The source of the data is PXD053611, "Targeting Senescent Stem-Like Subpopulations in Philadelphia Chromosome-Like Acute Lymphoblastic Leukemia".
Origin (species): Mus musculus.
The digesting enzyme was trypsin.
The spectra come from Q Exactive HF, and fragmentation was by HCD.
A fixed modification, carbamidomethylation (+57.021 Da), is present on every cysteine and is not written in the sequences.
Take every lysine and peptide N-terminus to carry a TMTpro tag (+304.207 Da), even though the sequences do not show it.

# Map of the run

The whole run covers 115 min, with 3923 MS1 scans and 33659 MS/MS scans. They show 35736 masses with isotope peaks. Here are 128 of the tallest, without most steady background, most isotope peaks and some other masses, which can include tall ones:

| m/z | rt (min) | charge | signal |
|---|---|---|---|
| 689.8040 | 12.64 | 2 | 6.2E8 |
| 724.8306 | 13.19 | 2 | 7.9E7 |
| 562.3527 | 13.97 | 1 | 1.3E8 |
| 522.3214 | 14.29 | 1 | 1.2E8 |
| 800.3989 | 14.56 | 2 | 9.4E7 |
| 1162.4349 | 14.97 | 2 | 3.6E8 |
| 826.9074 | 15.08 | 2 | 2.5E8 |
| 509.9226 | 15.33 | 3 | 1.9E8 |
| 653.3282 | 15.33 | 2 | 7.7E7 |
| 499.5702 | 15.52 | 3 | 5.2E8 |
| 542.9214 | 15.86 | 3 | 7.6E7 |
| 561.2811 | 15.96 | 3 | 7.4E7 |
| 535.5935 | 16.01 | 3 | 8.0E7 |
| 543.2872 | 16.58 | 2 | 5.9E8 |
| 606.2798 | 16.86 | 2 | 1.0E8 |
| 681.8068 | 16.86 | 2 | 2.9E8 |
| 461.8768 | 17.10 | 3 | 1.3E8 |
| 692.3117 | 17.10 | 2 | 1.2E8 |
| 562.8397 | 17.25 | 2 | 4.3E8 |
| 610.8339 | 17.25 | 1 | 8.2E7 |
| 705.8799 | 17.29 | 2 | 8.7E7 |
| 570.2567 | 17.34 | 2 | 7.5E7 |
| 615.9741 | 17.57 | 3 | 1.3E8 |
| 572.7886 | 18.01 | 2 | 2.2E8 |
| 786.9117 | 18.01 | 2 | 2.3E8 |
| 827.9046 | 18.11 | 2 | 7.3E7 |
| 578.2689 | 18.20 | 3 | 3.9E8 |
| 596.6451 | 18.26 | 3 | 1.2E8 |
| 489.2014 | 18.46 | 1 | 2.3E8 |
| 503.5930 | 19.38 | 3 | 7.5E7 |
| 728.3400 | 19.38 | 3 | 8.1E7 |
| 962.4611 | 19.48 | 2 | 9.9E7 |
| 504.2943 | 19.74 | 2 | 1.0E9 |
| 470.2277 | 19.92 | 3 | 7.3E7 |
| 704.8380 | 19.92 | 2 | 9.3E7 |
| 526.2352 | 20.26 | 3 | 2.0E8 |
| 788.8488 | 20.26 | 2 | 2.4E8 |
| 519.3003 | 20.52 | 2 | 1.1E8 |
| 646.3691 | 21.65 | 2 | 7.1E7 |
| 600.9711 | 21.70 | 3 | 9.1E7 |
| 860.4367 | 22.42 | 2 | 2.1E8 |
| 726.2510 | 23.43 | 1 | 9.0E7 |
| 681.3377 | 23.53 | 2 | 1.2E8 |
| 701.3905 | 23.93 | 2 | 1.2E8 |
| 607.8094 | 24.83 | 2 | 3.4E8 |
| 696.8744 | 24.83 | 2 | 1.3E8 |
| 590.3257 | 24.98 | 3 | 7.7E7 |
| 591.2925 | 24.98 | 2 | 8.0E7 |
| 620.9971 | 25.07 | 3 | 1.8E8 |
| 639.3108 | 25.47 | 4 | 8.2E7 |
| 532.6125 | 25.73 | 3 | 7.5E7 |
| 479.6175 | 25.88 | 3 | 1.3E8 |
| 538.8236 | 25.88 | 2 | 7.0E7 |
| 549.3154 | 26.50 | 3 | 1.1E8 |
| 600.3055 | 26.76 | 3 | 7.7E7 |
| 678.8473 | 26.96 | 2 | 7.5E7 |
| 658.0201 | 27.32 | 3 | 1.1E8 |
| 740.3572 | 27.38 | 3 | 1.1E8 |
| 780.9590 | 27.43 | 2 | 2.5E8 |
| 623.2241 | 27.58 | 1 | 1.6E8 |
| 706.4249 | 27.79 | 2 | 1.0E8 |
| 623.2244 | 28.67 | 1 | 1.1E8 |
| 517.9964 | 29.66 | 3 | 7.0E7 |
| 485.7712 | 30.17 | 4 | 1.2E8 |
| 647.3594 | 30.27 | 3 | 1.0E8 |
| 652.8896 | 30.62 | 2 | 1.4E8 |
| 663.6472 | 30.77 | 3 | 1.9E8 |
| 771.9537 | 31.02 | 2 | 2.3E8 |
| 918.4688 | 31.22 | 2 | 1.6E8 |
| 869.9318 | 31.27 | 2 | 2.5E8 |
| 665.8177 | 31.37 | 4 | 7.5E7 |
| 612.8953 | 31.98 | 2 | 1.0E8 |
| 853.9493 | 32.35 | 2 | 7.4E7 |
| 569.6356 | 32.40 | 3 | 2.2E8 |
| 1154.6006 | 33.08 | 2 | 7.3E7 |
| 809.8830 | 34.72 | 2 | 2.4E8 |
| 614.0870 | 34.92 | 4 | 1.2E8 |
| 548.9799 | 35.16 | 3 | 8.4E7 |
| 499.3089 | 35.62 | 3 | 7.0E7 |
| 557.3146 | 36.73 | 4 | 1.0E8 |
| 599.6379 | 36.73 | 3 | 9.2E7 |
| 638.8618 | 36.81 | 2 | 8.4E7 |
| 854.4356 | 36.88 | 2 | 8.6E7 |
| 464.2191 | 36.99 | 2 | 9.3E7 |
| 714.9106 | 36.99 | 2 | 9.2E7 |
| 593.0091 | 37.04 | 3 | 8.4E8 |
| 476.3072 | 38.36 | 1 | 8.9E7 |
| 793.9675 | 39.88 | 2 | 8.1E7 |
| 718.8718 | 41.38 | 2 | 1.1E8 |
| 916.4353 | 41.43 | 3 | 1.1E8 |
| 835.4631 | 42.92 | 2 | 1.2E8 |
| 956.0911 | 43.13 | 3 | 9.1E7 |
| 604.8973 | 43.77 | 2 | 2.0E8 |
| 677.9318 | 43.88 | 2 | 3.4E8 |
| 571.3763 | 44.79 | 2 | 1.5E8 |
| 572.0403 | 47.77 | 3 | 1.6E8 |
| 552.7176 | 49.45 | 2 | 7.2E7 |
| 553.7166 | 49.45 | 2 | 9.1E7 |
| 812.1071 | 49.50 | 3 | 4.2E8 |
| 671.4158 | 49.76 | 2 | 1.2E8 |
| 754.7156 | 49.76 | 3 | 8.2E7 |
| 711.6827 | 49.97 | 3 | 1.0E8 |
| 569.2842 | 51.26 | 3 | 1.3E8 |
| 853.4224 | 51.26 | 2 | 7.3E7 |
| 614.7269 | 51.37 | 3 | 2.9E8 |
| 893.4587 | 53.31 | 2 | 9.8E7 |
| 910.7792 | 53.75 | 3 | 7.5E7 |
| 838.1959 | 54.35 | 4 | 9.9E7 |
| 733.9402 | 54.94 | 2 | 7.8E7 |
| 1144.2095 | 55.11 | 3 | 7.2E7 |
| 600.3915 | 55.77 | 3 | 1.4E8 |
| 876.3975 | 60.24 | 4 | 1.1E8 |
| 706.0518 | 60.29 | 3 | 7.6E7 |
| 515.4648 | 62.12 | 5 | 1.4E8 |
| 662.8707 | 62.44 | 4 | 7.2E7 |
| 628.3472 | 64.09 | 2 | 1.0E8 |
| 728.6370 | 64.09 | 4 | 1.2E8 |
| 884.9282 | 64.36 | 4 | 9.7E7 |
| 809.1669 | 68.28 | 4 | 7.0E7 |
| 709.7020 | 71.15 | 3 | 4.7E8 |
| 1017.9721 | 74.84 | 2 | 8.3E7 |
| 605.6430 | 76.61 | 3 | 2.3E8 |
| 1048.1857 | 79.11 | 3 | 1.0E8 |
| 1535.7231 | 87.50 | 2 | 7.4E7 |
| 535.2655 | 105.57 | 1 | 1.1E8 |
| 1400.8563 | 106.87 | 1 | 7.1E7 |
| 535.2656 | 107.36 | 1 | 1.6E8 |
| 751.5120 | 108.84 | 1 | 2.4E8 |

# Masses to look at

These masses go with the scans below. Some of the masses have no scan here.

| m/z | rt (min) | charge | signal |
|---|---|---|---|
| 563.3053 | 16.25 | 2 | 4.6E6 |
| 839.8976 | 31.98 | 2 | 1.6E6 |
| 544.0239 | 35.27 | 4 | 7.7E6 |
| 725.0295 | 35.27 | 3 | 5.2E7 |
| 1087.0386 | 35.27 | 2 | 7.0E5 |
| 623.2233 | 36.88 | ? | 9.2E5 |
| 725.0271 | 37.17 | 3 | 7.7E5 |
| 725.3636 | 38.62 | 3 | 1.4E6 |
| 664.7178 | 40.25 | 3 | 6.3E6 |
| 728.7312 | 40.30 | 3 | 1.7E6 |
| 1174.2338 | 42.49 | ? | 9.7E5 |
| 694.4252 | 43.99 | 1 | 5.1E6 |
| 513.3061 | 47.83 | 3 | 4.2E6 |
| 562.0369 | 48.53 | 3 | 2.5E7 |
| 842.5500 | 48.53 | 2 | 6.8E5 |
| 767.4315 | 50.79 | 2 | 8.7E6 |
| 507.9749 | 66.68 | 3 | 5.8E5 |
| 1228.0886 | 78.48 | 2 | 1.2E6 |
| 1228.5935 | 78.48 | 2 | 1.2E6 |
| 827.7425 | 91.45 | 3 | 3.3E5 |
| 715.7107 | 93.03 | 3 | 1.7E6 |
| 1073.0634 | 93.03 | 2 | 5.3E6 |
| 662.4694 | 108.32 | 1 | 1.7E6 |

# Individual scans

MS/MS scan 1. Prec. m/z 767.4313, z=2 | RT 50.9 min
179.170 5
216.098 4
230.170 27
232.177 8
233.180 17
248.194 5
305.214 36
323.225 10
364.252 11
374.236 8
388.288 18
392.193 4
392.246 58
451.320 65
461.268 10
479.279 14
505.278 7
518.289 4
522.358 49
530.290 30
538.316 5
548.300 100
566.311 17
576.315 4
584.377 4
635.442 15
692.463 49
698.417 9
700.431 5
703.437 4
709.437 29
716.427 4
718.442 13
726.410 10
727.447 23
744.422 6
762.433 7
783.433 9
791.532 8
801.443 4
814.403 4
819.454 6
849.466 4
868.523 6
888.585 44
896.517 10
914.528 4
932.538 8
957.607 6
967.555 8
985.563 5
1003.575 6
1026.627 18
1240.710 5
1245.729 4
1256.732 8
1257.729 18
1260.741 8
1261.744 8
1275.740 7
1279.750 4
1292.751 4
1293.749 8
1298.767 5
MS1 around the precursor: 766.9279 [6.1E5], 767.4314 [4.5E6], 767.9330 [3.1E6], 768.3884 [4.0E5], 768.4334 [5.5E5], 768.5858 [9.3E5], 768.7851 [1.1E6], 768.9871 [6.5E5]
Best match: SSS[Phospho]PVGLAK
Assignment confidence: 0.99
Fragment annotation:
cleaved tag: 305.214
a1: 364.252
b1: 392.246
y1: 451.320
b2-H2O: 461.268
b2: 479.279
y2: 522.358
b3-H3PO4: 548.300
y3: 635.442
y4: 692.463
p-H3PO4^2: 718.442
b5-H3PO4: 744.422
y5: 791.532
b6-H3PO4: 801.443
y6: 888.585
b7-H3PO4: 914.528
y7-H3PO4: 957.607
b8-H3PO4: 985.563

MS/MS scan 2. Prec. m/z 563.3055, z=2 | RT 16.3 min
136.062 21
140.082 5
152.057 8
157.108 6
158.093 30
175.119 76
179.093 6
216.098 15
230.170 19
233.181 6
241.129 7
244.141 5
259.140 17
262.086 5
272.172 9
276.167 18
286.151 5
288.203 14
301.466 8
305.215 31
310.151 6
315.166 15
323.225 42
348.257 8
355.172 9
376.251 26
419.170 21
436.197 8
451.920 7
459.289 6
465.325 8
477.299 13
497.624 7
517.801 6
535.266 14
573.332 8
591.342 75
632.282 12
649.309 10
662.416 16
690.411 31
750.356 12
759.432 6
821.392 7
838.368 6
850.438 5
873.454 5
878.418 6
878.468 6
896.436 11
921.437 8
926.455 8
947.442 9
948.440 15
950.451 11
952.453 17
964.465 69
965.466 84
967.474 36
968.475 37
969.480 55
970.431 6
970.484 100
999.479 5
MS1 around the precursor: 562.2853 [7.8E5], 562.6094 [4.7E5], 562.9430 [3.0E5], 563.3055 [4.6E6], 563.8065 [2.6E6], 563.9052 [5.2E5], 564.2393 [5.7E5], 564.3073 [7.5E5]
Best match: ATNVCTR
Assignment confidence: 0.99
Fragment annotation:
y1-H2O: 157.108
y1-NH3: 158.093
y1: 175.119
y2-NH3: 259.140
y2: 276.167
cleaved tag: 305.215
int(TNV): 315.166
a1: 348.257
b1: 376.251
y3-NH3: 419.170
y3: 436.197
b2-H2O: 459.289
b2: 477.299
y4: 535.266
b3-H2O: 573.332
b3: 591.342
y5-NH3: 632.282
y5: 649.309
a4: 662.416
b4: 690.411
y6: 750.356
b5: 850.438

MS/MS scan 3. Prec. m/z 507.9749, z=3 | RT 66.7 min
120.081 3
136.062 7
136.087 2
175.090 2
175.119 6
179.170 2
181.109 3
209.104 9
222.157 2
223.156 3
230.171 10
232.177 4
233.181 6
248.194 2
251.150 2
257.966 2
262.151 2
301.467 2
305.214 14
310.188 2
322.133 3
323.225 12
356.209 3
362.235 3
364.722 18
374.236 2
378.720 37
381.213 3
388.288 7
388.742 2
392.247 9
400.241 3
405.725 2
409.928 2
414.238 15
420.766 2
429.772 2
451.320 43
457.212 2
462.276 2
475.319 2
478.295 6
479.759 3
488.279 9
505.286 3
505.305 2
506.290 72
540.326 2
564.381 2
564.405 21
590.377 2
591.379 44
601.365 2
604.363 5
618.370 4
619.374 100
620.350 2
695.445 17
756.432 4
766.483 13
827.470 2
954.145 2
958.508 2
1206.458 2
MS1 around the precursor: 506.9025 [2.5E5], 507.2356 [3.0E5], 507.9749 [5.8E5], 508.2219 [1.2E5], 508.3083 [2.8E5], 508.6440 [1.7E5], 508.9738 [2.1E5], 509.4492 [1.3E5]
Best match: SNLHAMIK
Assignment confidence: 0.99
Fragment annotation:
int(HA-CO): 181.109
int(HA): 209.104
int(LH-CO): 223.156
int(LH): 251.150
cleaved tag: 305.214
b4^2: 378.720
b1: 392.247
b5-NH3^2: 405.725
b5^2: 414.238
y1: 451.320
a2: 478.295
b6^2: 479.759
b2-H2O: 488.279
b2: 506.290
y2: 564.405
a3: 591.379
b3-H2O: 601.365
b3: 619.374
y3: 695.445
b4: 756.432
y4: 766.483
b5: 827.470
b6: 958.508

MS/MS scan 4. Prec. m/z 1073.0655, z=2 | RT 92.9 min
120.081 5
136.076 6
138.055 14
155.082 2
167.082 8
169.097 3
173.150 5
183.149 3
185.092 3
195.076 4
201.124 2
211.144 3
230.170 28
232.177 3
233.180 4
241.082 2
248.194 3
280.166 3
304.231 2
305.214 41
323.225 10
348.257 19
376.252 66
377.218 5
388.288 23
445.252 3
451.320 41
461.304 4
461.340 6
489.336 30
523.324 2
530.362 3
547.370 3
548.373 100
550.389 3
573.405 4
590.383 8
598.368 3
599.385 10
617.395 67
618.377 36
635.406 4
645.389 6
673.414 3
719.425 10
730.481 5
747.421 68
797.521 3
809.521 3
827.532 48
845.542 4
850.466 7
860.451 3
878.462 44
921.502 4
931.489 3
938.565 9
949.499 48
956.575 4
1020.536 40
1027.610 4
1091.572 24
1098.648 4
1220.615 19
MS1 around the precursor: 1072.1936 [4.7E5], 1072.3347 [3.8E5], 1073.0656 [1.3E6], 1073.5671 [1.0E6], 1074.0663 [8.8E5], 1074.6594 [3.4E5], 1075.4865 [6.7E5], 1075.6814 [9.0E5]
Best match: ALEEMAAAEPLS[Phospho]PK
Assignment confidence: 0.99
Fragment annotation:
int(PL-CO): 183.149
int(PL): 211.144
cleaved tag: 305.214
a1: 348.257
b1: 376.252
y1: 451.320
a2: 461.340
b2: 489.336
y2-H2O: 530.362
y2: 548.373
a3: 590.383
y3-H3PO4: 617.395
b3: 618.377
a4: 719.425
y4-H3PO4: 730.481
b4: 747.421
y5-H3PO4: 827.532
a5: 850.466
b5-H2O: 860.451
b5: 878.462
a6: 921.502
b6-H2O: 931.489
b6: 949.499
y6-H3PO4: 956.575
b7: 1020.536
y7-H3PO4: 1027.610
b8: 1091.572
y8-H3PO4: 1098.648
b9: 1220.615

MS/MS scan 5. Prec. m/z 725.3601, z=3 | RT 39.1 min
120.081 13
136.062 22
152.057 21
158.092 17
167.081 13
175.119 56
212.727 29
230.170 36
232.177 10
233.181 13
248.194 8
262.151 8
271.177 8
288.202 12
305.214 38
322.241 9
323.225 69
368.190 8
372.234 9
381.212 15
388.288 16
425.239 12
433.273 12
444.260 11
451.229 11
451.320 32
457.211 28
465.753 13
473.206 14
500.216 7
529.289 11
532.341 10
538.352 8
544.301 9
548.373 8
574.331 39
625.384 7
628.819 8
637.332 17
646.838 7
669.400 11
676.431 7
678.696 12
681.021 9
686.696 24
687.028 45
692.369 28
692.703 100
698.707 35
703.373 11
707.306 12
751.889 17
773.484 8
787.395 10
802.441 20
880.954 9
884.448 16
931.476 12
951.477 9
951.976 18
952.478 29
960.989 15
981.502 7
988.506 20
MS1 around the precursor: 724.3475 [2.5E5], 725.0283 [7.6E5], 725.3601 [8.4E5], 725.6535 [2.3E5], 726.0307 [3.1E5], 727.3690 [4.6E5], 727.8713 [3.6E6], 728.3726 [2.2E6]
Best match: RRGS[Phospho]GSAEGEVEASQLR with an M+1 precursor
Assignment confidence: 0.85
Other possibilities: RRGSGS[Phospho]AEGEVEASQLR with an M+1 precursor, probability 0.10
The doubt is over which residue is modified.
Fragment annotation (top candidate):
y1-NH3: 158.092
y1: 175.119
y2-NH3: 271.177
y2: 288.202
cleaved tag: 305.214
b4-H3PO4^2: 372.234
b6-H3PO4^2: 444.260
b8-H3PO4^2: 544.301
y5: 574.331
b10-H3PO4^2: 637.332
p-H3PO4^3: 692.369
p-H3PO4^3 isotope: 692.703
y6: 703.373
y7: 802.441
y8: 931.476
y9: 988.506

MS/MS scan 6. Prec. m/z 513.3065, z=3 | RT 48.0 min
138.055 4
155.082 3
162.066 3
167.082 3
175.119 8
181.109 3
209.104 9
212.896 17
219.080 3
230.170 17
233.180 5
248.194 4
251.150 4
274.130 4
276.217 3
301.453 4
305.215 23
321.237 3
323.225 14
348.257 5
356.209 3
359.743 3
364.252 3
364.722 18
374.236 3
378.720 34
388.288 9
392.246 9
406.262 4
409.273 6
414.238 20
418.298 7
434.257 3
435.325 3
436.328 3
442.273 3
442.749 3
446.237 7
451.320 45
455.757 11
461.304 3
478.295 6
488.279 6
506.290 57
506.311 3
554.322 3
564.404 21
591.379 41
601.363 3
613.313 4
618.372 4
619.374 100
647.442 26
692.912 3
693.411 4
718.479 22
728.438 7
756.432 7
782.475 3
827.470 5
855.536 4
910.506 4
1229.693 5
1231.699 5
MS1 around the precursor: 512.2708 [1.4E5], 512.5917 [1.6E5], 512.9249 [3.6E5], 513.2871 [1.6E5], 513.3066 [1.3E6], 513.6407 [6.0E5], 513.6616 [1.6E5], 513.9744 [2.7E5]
Against scan 3, the neutral mass is about 15.99 Da heavier. The peaks in common include scan 3's b2, b3, b4, b4^2, b5, b5^2, y1 and y2. Shifted by that mass: that scan's y4 to 782.475.
Best match: SNLHAM[Oxidation]IK
Assignment confidence: 0.99
Fragment annotation:
int(HA-CO): 181.109
int(HA): 209.104
int(AM[Oxidation]): 219.080
int(LH): 251.150
cleaved tag: 305.215
a1: 364.252
b4^2: 378.720
b1: 392.246
b5^2: 414.238
y1: 451.320
a2: 478.295
b2-H2O: 488.279
b2: 506.290
y2: 564.404
a3: 591.379
b3-H2O: 601.363
b3: 619.374
y3-CH4SO: 647.442
y4-CH4SO: 718.479
a4: 728.438
b4: 756.432
y4: 782.475
b5: 827.470
y5-CH4SO: 855.536
b6-CH4SO: 910.506

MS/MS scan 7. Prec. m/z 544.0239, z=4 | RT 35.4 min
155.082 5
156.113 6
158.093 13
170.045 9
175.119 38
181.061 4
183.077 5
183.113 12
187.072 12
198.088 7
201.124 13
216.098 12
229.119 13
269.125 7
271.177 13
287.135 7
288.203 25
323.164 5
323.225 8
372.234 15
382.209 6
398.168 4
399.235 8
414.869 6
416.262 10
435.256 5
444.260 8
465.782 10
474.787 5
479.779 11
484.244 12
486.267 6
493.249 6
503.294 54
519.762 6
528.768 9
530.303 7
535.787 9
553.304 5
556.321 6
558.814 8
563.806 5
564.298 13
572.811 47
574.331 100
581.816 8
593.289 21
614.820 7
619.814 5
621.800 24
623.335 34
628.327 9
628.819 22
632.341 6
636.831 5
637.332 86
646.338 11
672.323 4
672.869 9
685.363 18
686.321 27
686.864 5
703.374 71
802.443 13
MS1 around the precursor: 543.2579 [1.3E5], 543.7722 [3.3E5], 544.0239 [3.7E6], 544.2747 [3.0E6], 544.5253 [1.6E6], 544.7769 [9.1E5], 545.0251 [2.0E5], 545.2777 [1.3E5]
Best match: RRGS[Phospho]GSAEGEVEASQLR
Assignment confidence: 0.90
Other possibilities: RRGSGS[Phospho]AEGEVEASQLR, probability 0.05
The doubt is over which residue is modified.
Fragment annotation (top candidate):
y1-NH3: 158.093
y1: 175.119
int(EG): 187.072
int(SQ-H2O): 198.088
int(EV-CO): 201.124
int(SQ): 216.098
int(EV): 229.119
int(ASQ-H2O): 269.125
y2-NH3: 271.177
int(ASQ): 287.135
y2: 288.203
b4-H3PO4^2: 372.234
y3-NH3: 399.235
b9^3: 414.869
y3: 416.262
b6-H3PO4^2: 444.260
b7-H3PO4^2: 479.779
b6-H2O^2: 484.244
y4-NH3: 486.267
b6^2: 493.249
y4: 503.294
b7-H2O^2: 519.762
b7^2: 528.768
y5-H2O: 556.321
b9-H3PO4^2: 572.811
y5: 574.331
b8^2: 593.289
b9^2: 621.800
b10-H3PO4^2: 637.332
y6-H2O: 685.363
b10^2: 686.321
b11-H3PO4^2: 686.864
y6: 703.374
y7: 802.443

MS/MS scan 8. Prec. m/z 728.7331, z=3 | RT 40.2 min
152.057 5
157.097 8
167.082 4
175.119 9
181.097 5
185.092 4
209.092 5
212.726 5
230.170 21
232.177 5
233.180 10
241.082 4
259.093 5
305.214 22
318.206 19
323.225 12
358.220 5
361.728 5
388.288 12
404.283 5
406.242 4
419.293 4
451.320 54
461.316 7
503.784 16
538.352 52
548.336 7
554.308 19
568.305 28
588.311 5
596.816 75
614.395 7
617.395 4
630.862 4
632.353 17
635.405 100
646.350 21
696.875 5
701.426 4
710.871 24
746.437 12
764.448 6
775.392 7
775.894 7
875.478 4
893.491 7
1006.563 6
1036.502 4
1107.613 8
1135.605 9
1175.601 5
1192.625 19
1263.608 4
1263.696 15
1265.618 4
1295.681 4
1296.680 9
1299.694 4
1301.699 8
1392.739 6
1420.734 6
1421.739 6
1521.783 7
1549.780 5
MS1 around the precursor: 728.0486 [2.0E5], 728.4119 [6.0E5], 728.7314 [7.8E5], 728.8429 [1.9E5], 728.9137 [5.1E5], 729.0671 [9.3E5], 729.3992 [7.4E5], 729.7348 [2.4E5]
Best match: RGISSSNEGVEEPSK
Assignment confidence: 0.99
Fragment annotation:
int(GV): 157.097
int(PS-H2O): 167.082
int(PS): 185.092
int(EE-H2O): 241.082
int(EE): 259.093
cleaved tag: 305.214
y3^2: 318.206
y1: 451.320
b1: 461.316
b7^2: 503.784
y2: 538.352
b8^2: 568.305
b9^2: 596.816
b3-NH3: 614.395
y3-H2O: 617.395
y3: 635.405
b10^2: 646.350
b4-NH3: 701.426
b11^2: 710.871
y4-H2O: 746.437
y4: 764.448
b12^2: 775.392
b12^2 isotope: 775.894
y5: 893.491
b7: 1006.563
a8: 1107.613
b8: 1135.605
b9-NH3: 1175.601
b9: 1192.625
a11: 1392.739
b11: 1420.734
b11 isotope: 1421.739
a12: 1521.783
b12: 1549.780

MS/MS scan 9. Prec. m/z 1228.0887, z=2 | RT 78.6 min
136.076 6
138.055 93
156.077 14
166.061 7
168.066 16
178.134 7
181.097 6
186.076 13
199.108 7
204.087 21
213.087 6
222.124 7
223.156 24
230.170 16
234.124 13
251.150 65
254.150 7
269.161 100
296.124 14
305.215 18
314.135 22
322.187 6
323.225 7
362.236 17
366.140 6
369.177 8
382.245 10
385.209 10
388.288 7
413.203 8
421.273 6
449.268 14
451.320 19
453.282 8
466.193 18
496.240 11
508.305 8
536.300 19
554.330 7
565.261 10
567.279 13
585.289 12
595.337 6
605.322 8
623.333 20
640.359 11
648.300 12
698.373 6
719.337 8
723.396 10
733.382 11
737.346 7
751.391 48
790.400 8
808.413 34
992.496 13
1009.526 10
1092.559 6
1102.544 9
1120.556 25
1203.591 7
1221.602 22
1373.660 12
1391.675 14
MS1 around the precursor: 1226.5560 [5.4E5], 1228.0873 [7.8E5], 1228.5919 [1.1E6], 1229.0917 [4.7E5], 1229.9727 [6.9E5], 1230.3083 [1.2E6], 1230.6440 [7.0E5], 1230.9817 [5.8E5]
Best match: GSSSQGPSQTST[Phospho]PTDVTAIHL
Assignment confidence: 0.65
Other possibilities: GSSSQGPSQTSTPT[Phospho]DVTAIHL, probability 0.15; GSSSQGPSQTS[Phospho]TPTDVTAIHL, probability 0.15
The doubt is over which residue is modified.
Fragment annotation (top candidate):
int(PT-H2O): 181.097
int(PT): 199.108
y2-H2O: 251.150
y2: 269.161
int(PTD-H2O): 296.124
cleaved tag: 305.215
int(PTD): 314.135
int(AIH): 322.187
b1: 362.236
y3: 382.245
int(PTDV): 413.203
a2: 421.273
b2: 449.268
y4: 453.282
a3: 508.305
b3: 536.300
y5: 554.330
int(PTDVTA): 585.289
a4: 595.337
b4-H2O: 605.322
b4: 623.333
a5: 723.396
b5-H2O: 733.382
b5: 751.391
b6-H2O: 790.400
b6: 808.413
b8: 992.496
a9: 1092.559
b9-H2O: 1102.544
b9: 1120.556
b10-H2O: 1203.591
b10: 1221.602
b12-H3PO4: 1391.675

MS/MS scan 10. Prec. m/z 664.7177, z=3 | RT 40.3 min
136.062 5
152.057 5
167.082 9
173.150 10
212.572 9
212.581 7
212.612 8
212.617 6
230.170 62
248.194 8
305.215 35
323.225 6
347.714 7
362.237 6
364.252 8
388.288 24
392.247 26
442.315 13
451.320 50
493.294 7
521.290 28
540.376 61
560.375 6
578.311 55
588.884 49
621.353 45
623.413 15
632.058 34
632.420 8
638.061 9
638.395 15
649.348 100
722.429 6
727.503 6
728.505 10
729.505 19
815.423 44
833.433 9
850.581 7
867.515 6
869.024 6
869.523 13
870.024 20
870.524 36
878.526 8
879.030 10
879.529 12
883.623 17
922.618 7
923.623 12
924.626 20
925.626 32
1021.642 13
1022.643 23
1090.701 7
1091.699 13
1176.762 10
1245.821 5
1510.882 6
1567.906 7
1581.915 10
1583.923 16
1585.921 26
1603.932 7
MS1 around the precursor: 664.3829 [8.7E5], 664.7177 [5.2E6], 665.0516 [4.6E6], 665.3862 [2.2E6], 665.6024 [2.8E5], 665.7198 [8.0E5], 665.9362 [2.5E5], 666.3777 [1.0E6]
Best match: SEGAPS[Phospho]PVKK
Assignment confidence: 0.99
Fragment annotation:
cleaved tag: 305.215
a1: 364.252
b1: 392.247
y2^2: 442.315
y1: 451.320
a2: 493.294
b2: 521.290
y4^2: 540.376
b3: 578.311
a4: 621.353
y6-H3PO4^2: 623.413
p-H3PO4^3: 632.058
b4: 649.348
b9-H3PO4^2: 722.429
b6-H3PO4: 815.423
y2: 883.623
y6-H3PO4: 1245.821

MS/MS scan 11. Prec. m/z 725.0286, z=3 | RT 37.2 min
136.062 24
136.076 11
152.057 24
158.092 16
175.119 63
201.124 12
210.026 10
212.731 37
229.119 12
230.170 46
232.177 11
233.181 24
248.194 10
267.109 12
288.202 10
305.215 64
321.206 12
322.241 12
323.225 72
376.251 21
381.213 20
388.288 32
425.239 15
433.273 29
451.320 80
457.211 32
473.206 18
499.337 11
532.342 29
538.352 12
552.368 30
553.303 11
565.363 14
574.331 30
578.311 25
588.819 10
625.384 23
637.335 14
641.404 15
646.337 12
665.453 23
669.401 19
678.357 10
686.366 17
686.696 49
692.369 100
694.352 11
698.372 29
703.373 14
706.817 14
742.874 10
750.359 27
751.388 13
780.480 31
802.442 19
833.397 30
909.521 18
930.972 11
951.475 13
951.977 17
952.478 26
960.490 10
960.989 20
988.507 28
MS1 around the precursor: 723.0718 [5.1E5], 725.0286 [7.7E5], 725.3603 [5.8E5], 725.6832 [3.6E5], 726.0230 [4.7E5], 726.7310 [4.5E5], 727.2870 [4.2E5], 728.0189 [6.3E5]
The same neutral mass as scan 7, in a different charge state, but 2 min later. A modification may sit on another residue here, which would move the fragments between the two sites. Recurring here: scan 7's y1, y2, y5, y6 and y7.
Best match: RRGSGS[Phospho]AEGEVEASQLR
Assignment confidence: 0.65
Other possibilities: RRGS[Phospho]GSAEGEVEASQLR, probability 0.25
The doubt is over which residue is modified.
Fragment annotation (top candidate):
y1-NH3: 158.092
y1: 175.119
y2: 288.202
cleaved tag: 305.215
y5: 574.331
b10-H3PO4^2: 637.335
p-H3PO4^3: 692.369
y6: 703.373
b12-H3PO4^2: 751.388
y7: 802.442
y9: 988.507

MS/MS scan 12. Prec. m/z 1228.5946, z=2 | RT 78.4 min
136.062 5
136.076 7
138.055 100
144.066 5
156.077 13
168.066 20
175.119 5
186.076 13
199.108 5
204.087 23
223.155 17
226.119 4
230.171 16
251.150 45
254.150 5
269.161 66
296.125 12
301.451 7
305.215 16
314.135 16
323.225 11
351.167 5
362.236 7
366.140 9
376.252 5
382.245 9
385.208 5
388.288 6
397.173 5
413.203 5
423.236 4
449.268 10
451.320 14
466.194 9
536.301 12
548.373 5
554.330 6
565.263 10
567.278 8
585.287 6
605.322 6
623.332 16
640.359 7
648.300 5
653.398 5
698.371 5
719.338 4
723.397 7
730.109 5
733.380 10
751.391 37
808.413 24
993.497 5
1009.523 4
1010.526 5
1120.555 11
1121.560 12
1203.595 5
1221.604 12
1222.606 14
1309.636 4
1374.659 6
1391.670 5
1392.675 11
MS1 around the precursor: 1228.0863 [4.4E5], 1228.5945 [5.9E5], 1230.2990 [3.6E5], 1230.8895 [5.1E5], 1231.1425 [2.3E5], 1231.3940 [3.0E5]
Best match: GSSSQGPSQTST[Phospho]PTDVTAIHL with an M+1 precursor
Assignment confidence: 0.65
Other possibilities: GSSSQGPSQTSTPT[Phospho]DVTAIHL with an M+1 precursor, probability 0.20; GSSSQGPSQTS[Phospho]TPTDVTAIHL with an M+1 precursor, probability 0.10
The doubt is over which residue is modified.
Fragment annotation (top candidate):
y2-H2O: 251.150
y2: 269.161
int(PTD-H2O): 296.125
cleaved tag: 305.215
int(PTD): 314.135
b1: 362.236
y3: 382.245
int(PTDV): 413.203
int(TAIH): 423.236
b2: 449.268
b3: 536.301
y5: 554.330
y10-H2O^2: 565.263
int(PTDVTA): 585.287
b4-H2O: 605.322
b4: 623.332
y6: 653.398
a5: 723.397
b5-H2O: 733.380
b5: 751.391
b6: 808.413
b9: 1120.555
b9 isotope: 1121.560
b10-H2O: 1203.595
b10: 1221.604
b10 isotope: 1222.606
b12-H3PO4: 1391.670
b12-H3PO4 isotope: 1392.675

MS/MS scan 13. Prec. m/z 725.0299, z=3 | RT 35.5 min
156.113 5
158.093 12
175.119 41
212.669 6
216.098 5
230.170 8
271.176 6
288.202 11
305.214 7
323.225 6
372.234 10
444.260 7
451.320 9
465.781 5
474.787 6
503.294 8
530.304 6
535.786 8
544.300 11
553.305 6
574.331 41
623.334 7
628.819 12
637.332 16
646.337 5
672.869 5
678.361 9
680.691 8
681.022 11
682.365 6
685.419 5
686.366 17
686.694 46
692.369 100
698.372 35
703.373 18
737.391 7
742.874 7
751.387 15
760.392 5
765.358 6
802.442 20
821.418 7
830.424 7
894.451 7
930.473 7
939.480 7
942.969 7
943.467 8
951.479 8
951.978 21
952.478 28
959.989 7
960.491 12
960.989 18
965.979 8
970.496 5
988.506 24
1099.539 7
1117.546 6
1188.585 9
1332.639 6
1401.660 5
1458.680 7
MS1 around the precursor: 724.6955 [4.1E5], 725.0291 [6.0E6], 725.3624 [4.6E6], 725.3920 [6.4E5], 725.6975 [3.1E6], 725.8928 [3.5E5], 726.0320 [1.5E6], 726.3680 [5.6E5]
The same neutral mass as scan 7, at another charge and at about the same time. The peaks in common include that scan's y1, y2, y4, y5, y6 and y7.
Best match: RRGS[Phospho]GSAEGEVEASQLR
Assignment confidence: 0.95
Fragment annotation:
y1-NH3: 158.093
y1: 175.119
int(SQ): 216.098
y2-NH3: 271.176
y2: 288.202
cleaved tag: 305.214
b4-H3PO4^2: 372.234
b6-H3PO4^2: 444.260
y4: 503.294
b8-H3PO4^2: 544.300
y5: 574.331
b10-H3PO4^2: 637.332
p-H3PO4^3: 692.369
y6: 703.373
b12-H3PO4^2: 751.387
y7: 802.442
b14-H3PO4^2: 830.424
b15-H3PO4^2: 894.451
y9-H2O: 970.496
y9: 988.506
y10-H2O: 1099.539
y10: 1117.546
y11: 1188.585
y13: 1332.639
y14-H3PO4: 1401.660
y15-H3PO4: 1458.680

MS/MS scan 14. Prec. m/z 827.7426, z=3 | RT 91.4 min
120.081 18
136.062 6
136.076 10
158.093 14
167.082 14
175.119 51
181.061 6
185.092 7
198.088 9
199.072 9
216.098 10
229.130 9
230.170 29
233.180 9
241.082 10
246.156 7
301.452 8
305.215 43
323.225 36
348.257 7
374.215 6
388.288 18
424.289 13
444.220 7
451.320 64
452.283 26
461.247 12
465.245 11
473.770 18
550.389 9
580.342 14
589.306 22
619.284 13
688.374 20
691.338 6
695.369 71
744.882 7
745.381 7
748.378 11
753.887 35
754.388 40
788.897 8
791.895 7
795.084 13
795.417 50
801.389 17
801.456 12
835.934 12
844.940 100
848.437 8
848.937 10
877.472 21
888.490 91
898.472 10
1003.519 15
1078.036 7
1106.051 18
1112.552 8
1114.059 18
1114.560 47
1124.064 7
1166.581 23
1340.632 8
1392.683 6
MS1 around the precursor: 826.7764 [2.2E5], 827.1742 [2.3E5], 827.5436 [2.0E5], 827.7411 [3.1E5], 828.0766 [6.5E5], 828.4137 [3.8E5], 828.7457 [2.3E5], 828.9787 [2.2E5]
Best match: FQDLS[Phospho]PSRYDSLVQSQAR
Assignment confidence: 0.98
Fragment annotation:
imm F: 120.081
imm Y: 136.076
y1-NH3: 158.093
int(PS-H2O): 167.082
y1: 175.119
int(PS): 185.092
int(QS-H2O): 198.088
int(QS): 216.098
y2-NH3: 229.130
y2: 246.156
cleaved tag: 305.215
y3: 374.215
a1: 424.289
y4-NH3: 444.220
b1: 452.283
y4: 461.247
b2: 580.342
y5: 589.306
int(PSRYD): 619.284
y6: 688.374
b3: 695.369
y13-H2O^2: 744.882
y13-NH3^2: 745.381
b10-H3PO4^2: 748.378
y13^2: 753.887
y13^2 isotope: 754.388
b11-H3PO4^2: 791.895
p-H3PO4^3: 795.084
y7: 801.456
y15-H3PO4^2: 844.940
b12-H3PO4^2: 848.437
b12-H3PO4^2 isotope: 848.937
b5-H3PO4: 877.472
y8: 888.490
y9: 1003.519
y10: 1166.581
y12-NH3: 1392.683

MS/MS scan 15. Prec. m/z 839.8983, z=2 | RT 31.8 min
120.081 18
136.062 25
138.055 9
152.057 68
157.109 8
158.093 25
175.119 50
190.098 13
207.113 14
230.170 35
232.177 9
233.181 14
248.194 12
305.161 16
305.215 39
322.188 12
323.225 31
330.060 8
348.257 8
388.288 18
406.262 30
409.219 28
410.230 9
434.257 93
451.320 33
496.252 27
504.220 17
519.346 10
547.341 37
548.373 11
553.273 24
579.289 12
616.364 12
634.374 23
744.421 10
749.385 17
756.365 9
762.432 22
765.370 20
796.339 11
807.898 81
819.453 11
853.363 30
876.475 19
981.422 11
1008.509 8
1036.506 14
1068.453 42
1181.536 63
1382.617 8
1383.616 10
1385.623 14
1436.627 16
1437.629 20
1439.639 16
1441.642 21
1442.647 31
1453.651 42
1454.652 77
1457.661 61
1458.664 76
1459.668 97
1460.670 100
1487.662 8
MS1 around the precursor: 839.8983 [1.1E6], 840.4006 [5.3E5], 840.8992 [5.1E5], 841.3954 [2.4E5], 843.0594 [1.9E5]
Best match: ELSQGGCM[Oxidation]SSFR
Assignment confidence: 0.99
Fragment annotation:
imm F: 120.081
y1-H2O: 157.109
y1-NH3: 158.093
y1: 175.119
y2-NH3: 305.161
cleaved tag: 305.215
y2: 322.188
a1: 406.262
y3: 409.219
b1: 434.257
y4: 496.252
a2: 519.346
b2: 547.341
y5-CH4SO: 579.289
b3-H2O: 616.364
b3: 634.374
b4-H2O: 744.421
b4: 762.432
y7-CH4SO: 796.339
p-CH4SO^2: 807.898
b5: 819.453
y8-CH4SO: 853.363
b6: 876.475
y9-CH4SO: 981.422
a7: 1008.509
b7: 1036.506
y10-CH4SO: 1068.453
y11-CH4SO: 1181.536

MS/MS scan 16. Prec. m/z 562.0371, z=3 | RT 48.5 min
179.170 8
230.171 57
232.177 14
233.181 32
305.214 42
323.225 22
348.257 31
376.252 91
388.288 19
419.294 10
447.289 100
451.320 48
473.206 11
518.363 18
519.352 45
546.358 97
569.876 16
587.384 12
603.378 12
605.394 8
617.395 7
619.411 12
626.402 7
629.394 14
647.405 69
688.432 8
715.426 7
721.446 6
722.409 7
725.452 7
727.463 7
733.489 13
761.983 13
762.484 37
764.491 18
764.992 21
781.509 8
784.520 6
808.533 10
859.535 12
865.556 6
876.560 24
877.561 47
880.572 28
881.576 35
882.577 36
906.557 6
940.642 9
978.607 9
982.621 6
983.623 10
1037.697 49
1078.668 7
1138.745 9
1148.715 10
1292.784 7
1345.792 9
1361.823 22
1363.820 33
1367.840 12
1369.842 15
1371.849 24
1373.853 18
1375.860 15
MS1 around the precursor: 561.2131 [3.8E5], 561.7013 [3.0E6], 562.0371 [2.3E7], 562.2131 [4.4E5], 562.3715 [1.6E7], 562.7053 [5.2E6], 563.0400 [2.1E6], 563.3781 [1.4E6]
Best match: AAVTPGKK
Assignment confidence: 0.99
Fragment annotation:
cleaved tag: 305.214
a1: 348.257
b1: 376.252
a2: 419.294
b2: 447.289
y1: 451.320
a3: 518.363
y4^2: 519.352
b3: 546.358
y5^2: 569.876
int(PGK): 587.384
b7^2: 617.395
y6^2: 619.411
b4-H2O: 629.394
b4: 647.405
int(TPGK): 688.432
y3: 940.642
y4: 1037.697
y5: 1138.745

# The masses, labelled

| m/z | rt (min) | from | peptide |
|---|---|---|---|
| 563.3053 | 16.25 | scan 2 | ATNVCTR |
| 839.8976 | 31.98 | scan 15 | ELSQGGCM[Oxidation]SSFR |
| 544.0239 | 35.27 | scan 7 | RRGS[Phospho]GSAEGEVEASQLR (site uncertain) |
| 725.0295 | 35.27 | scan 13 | RRGS[Phospho]GSAEGEVEASQLR |
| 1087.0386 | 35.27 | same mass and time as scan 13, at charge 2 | RRGS[Phospho]GSAEGEVEASQLR |
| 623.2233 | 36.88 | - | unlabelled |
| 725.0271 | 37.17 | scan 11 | RRGSGS[Phospho]AEGEVEASQLR (site uncertain) |
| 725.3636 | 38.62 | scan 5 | RRGS[Phospho]GSAEGEVEASQLR with an M+1 precursor (site uncertain) |
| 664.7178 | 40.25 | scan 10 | SEGAPS[Phospho]PVKK |
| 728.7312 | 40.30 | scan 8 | RGISSSNEGVEEPSK |
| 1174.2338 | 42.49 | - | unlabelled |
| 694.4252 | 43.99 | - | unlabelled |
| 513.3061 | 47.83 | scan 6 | SNLHAM[Oxidation]IK |
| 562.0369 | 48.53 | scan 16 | AAVTPGKK |
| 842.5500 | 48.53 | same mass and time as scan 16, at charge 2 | AAVTPGKK |
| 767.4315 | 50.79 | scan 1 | SSS[Phospho]PVGLAK |
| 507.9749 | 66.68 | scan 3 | SNLHAMIK |
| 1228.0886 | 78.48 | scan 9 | GSSSQGPSQTST[Phospho]PTDVTAIHL (site uncertain) |
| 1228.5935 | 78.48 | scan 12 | GSSSQGPSQTST[Phospho]PTDVTAIHL with an M+1 precursor (site uncertain) |
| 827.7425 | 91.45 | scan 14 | FQDLS[Phospho]PSRYDSLVQSQAR |
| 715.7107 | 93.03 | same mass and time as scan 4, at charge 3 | ALEEMAAAEPLS[Phospho]PK |
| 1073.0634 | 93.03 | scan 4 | ALEEMAAAEPLS[Phospho]PK |
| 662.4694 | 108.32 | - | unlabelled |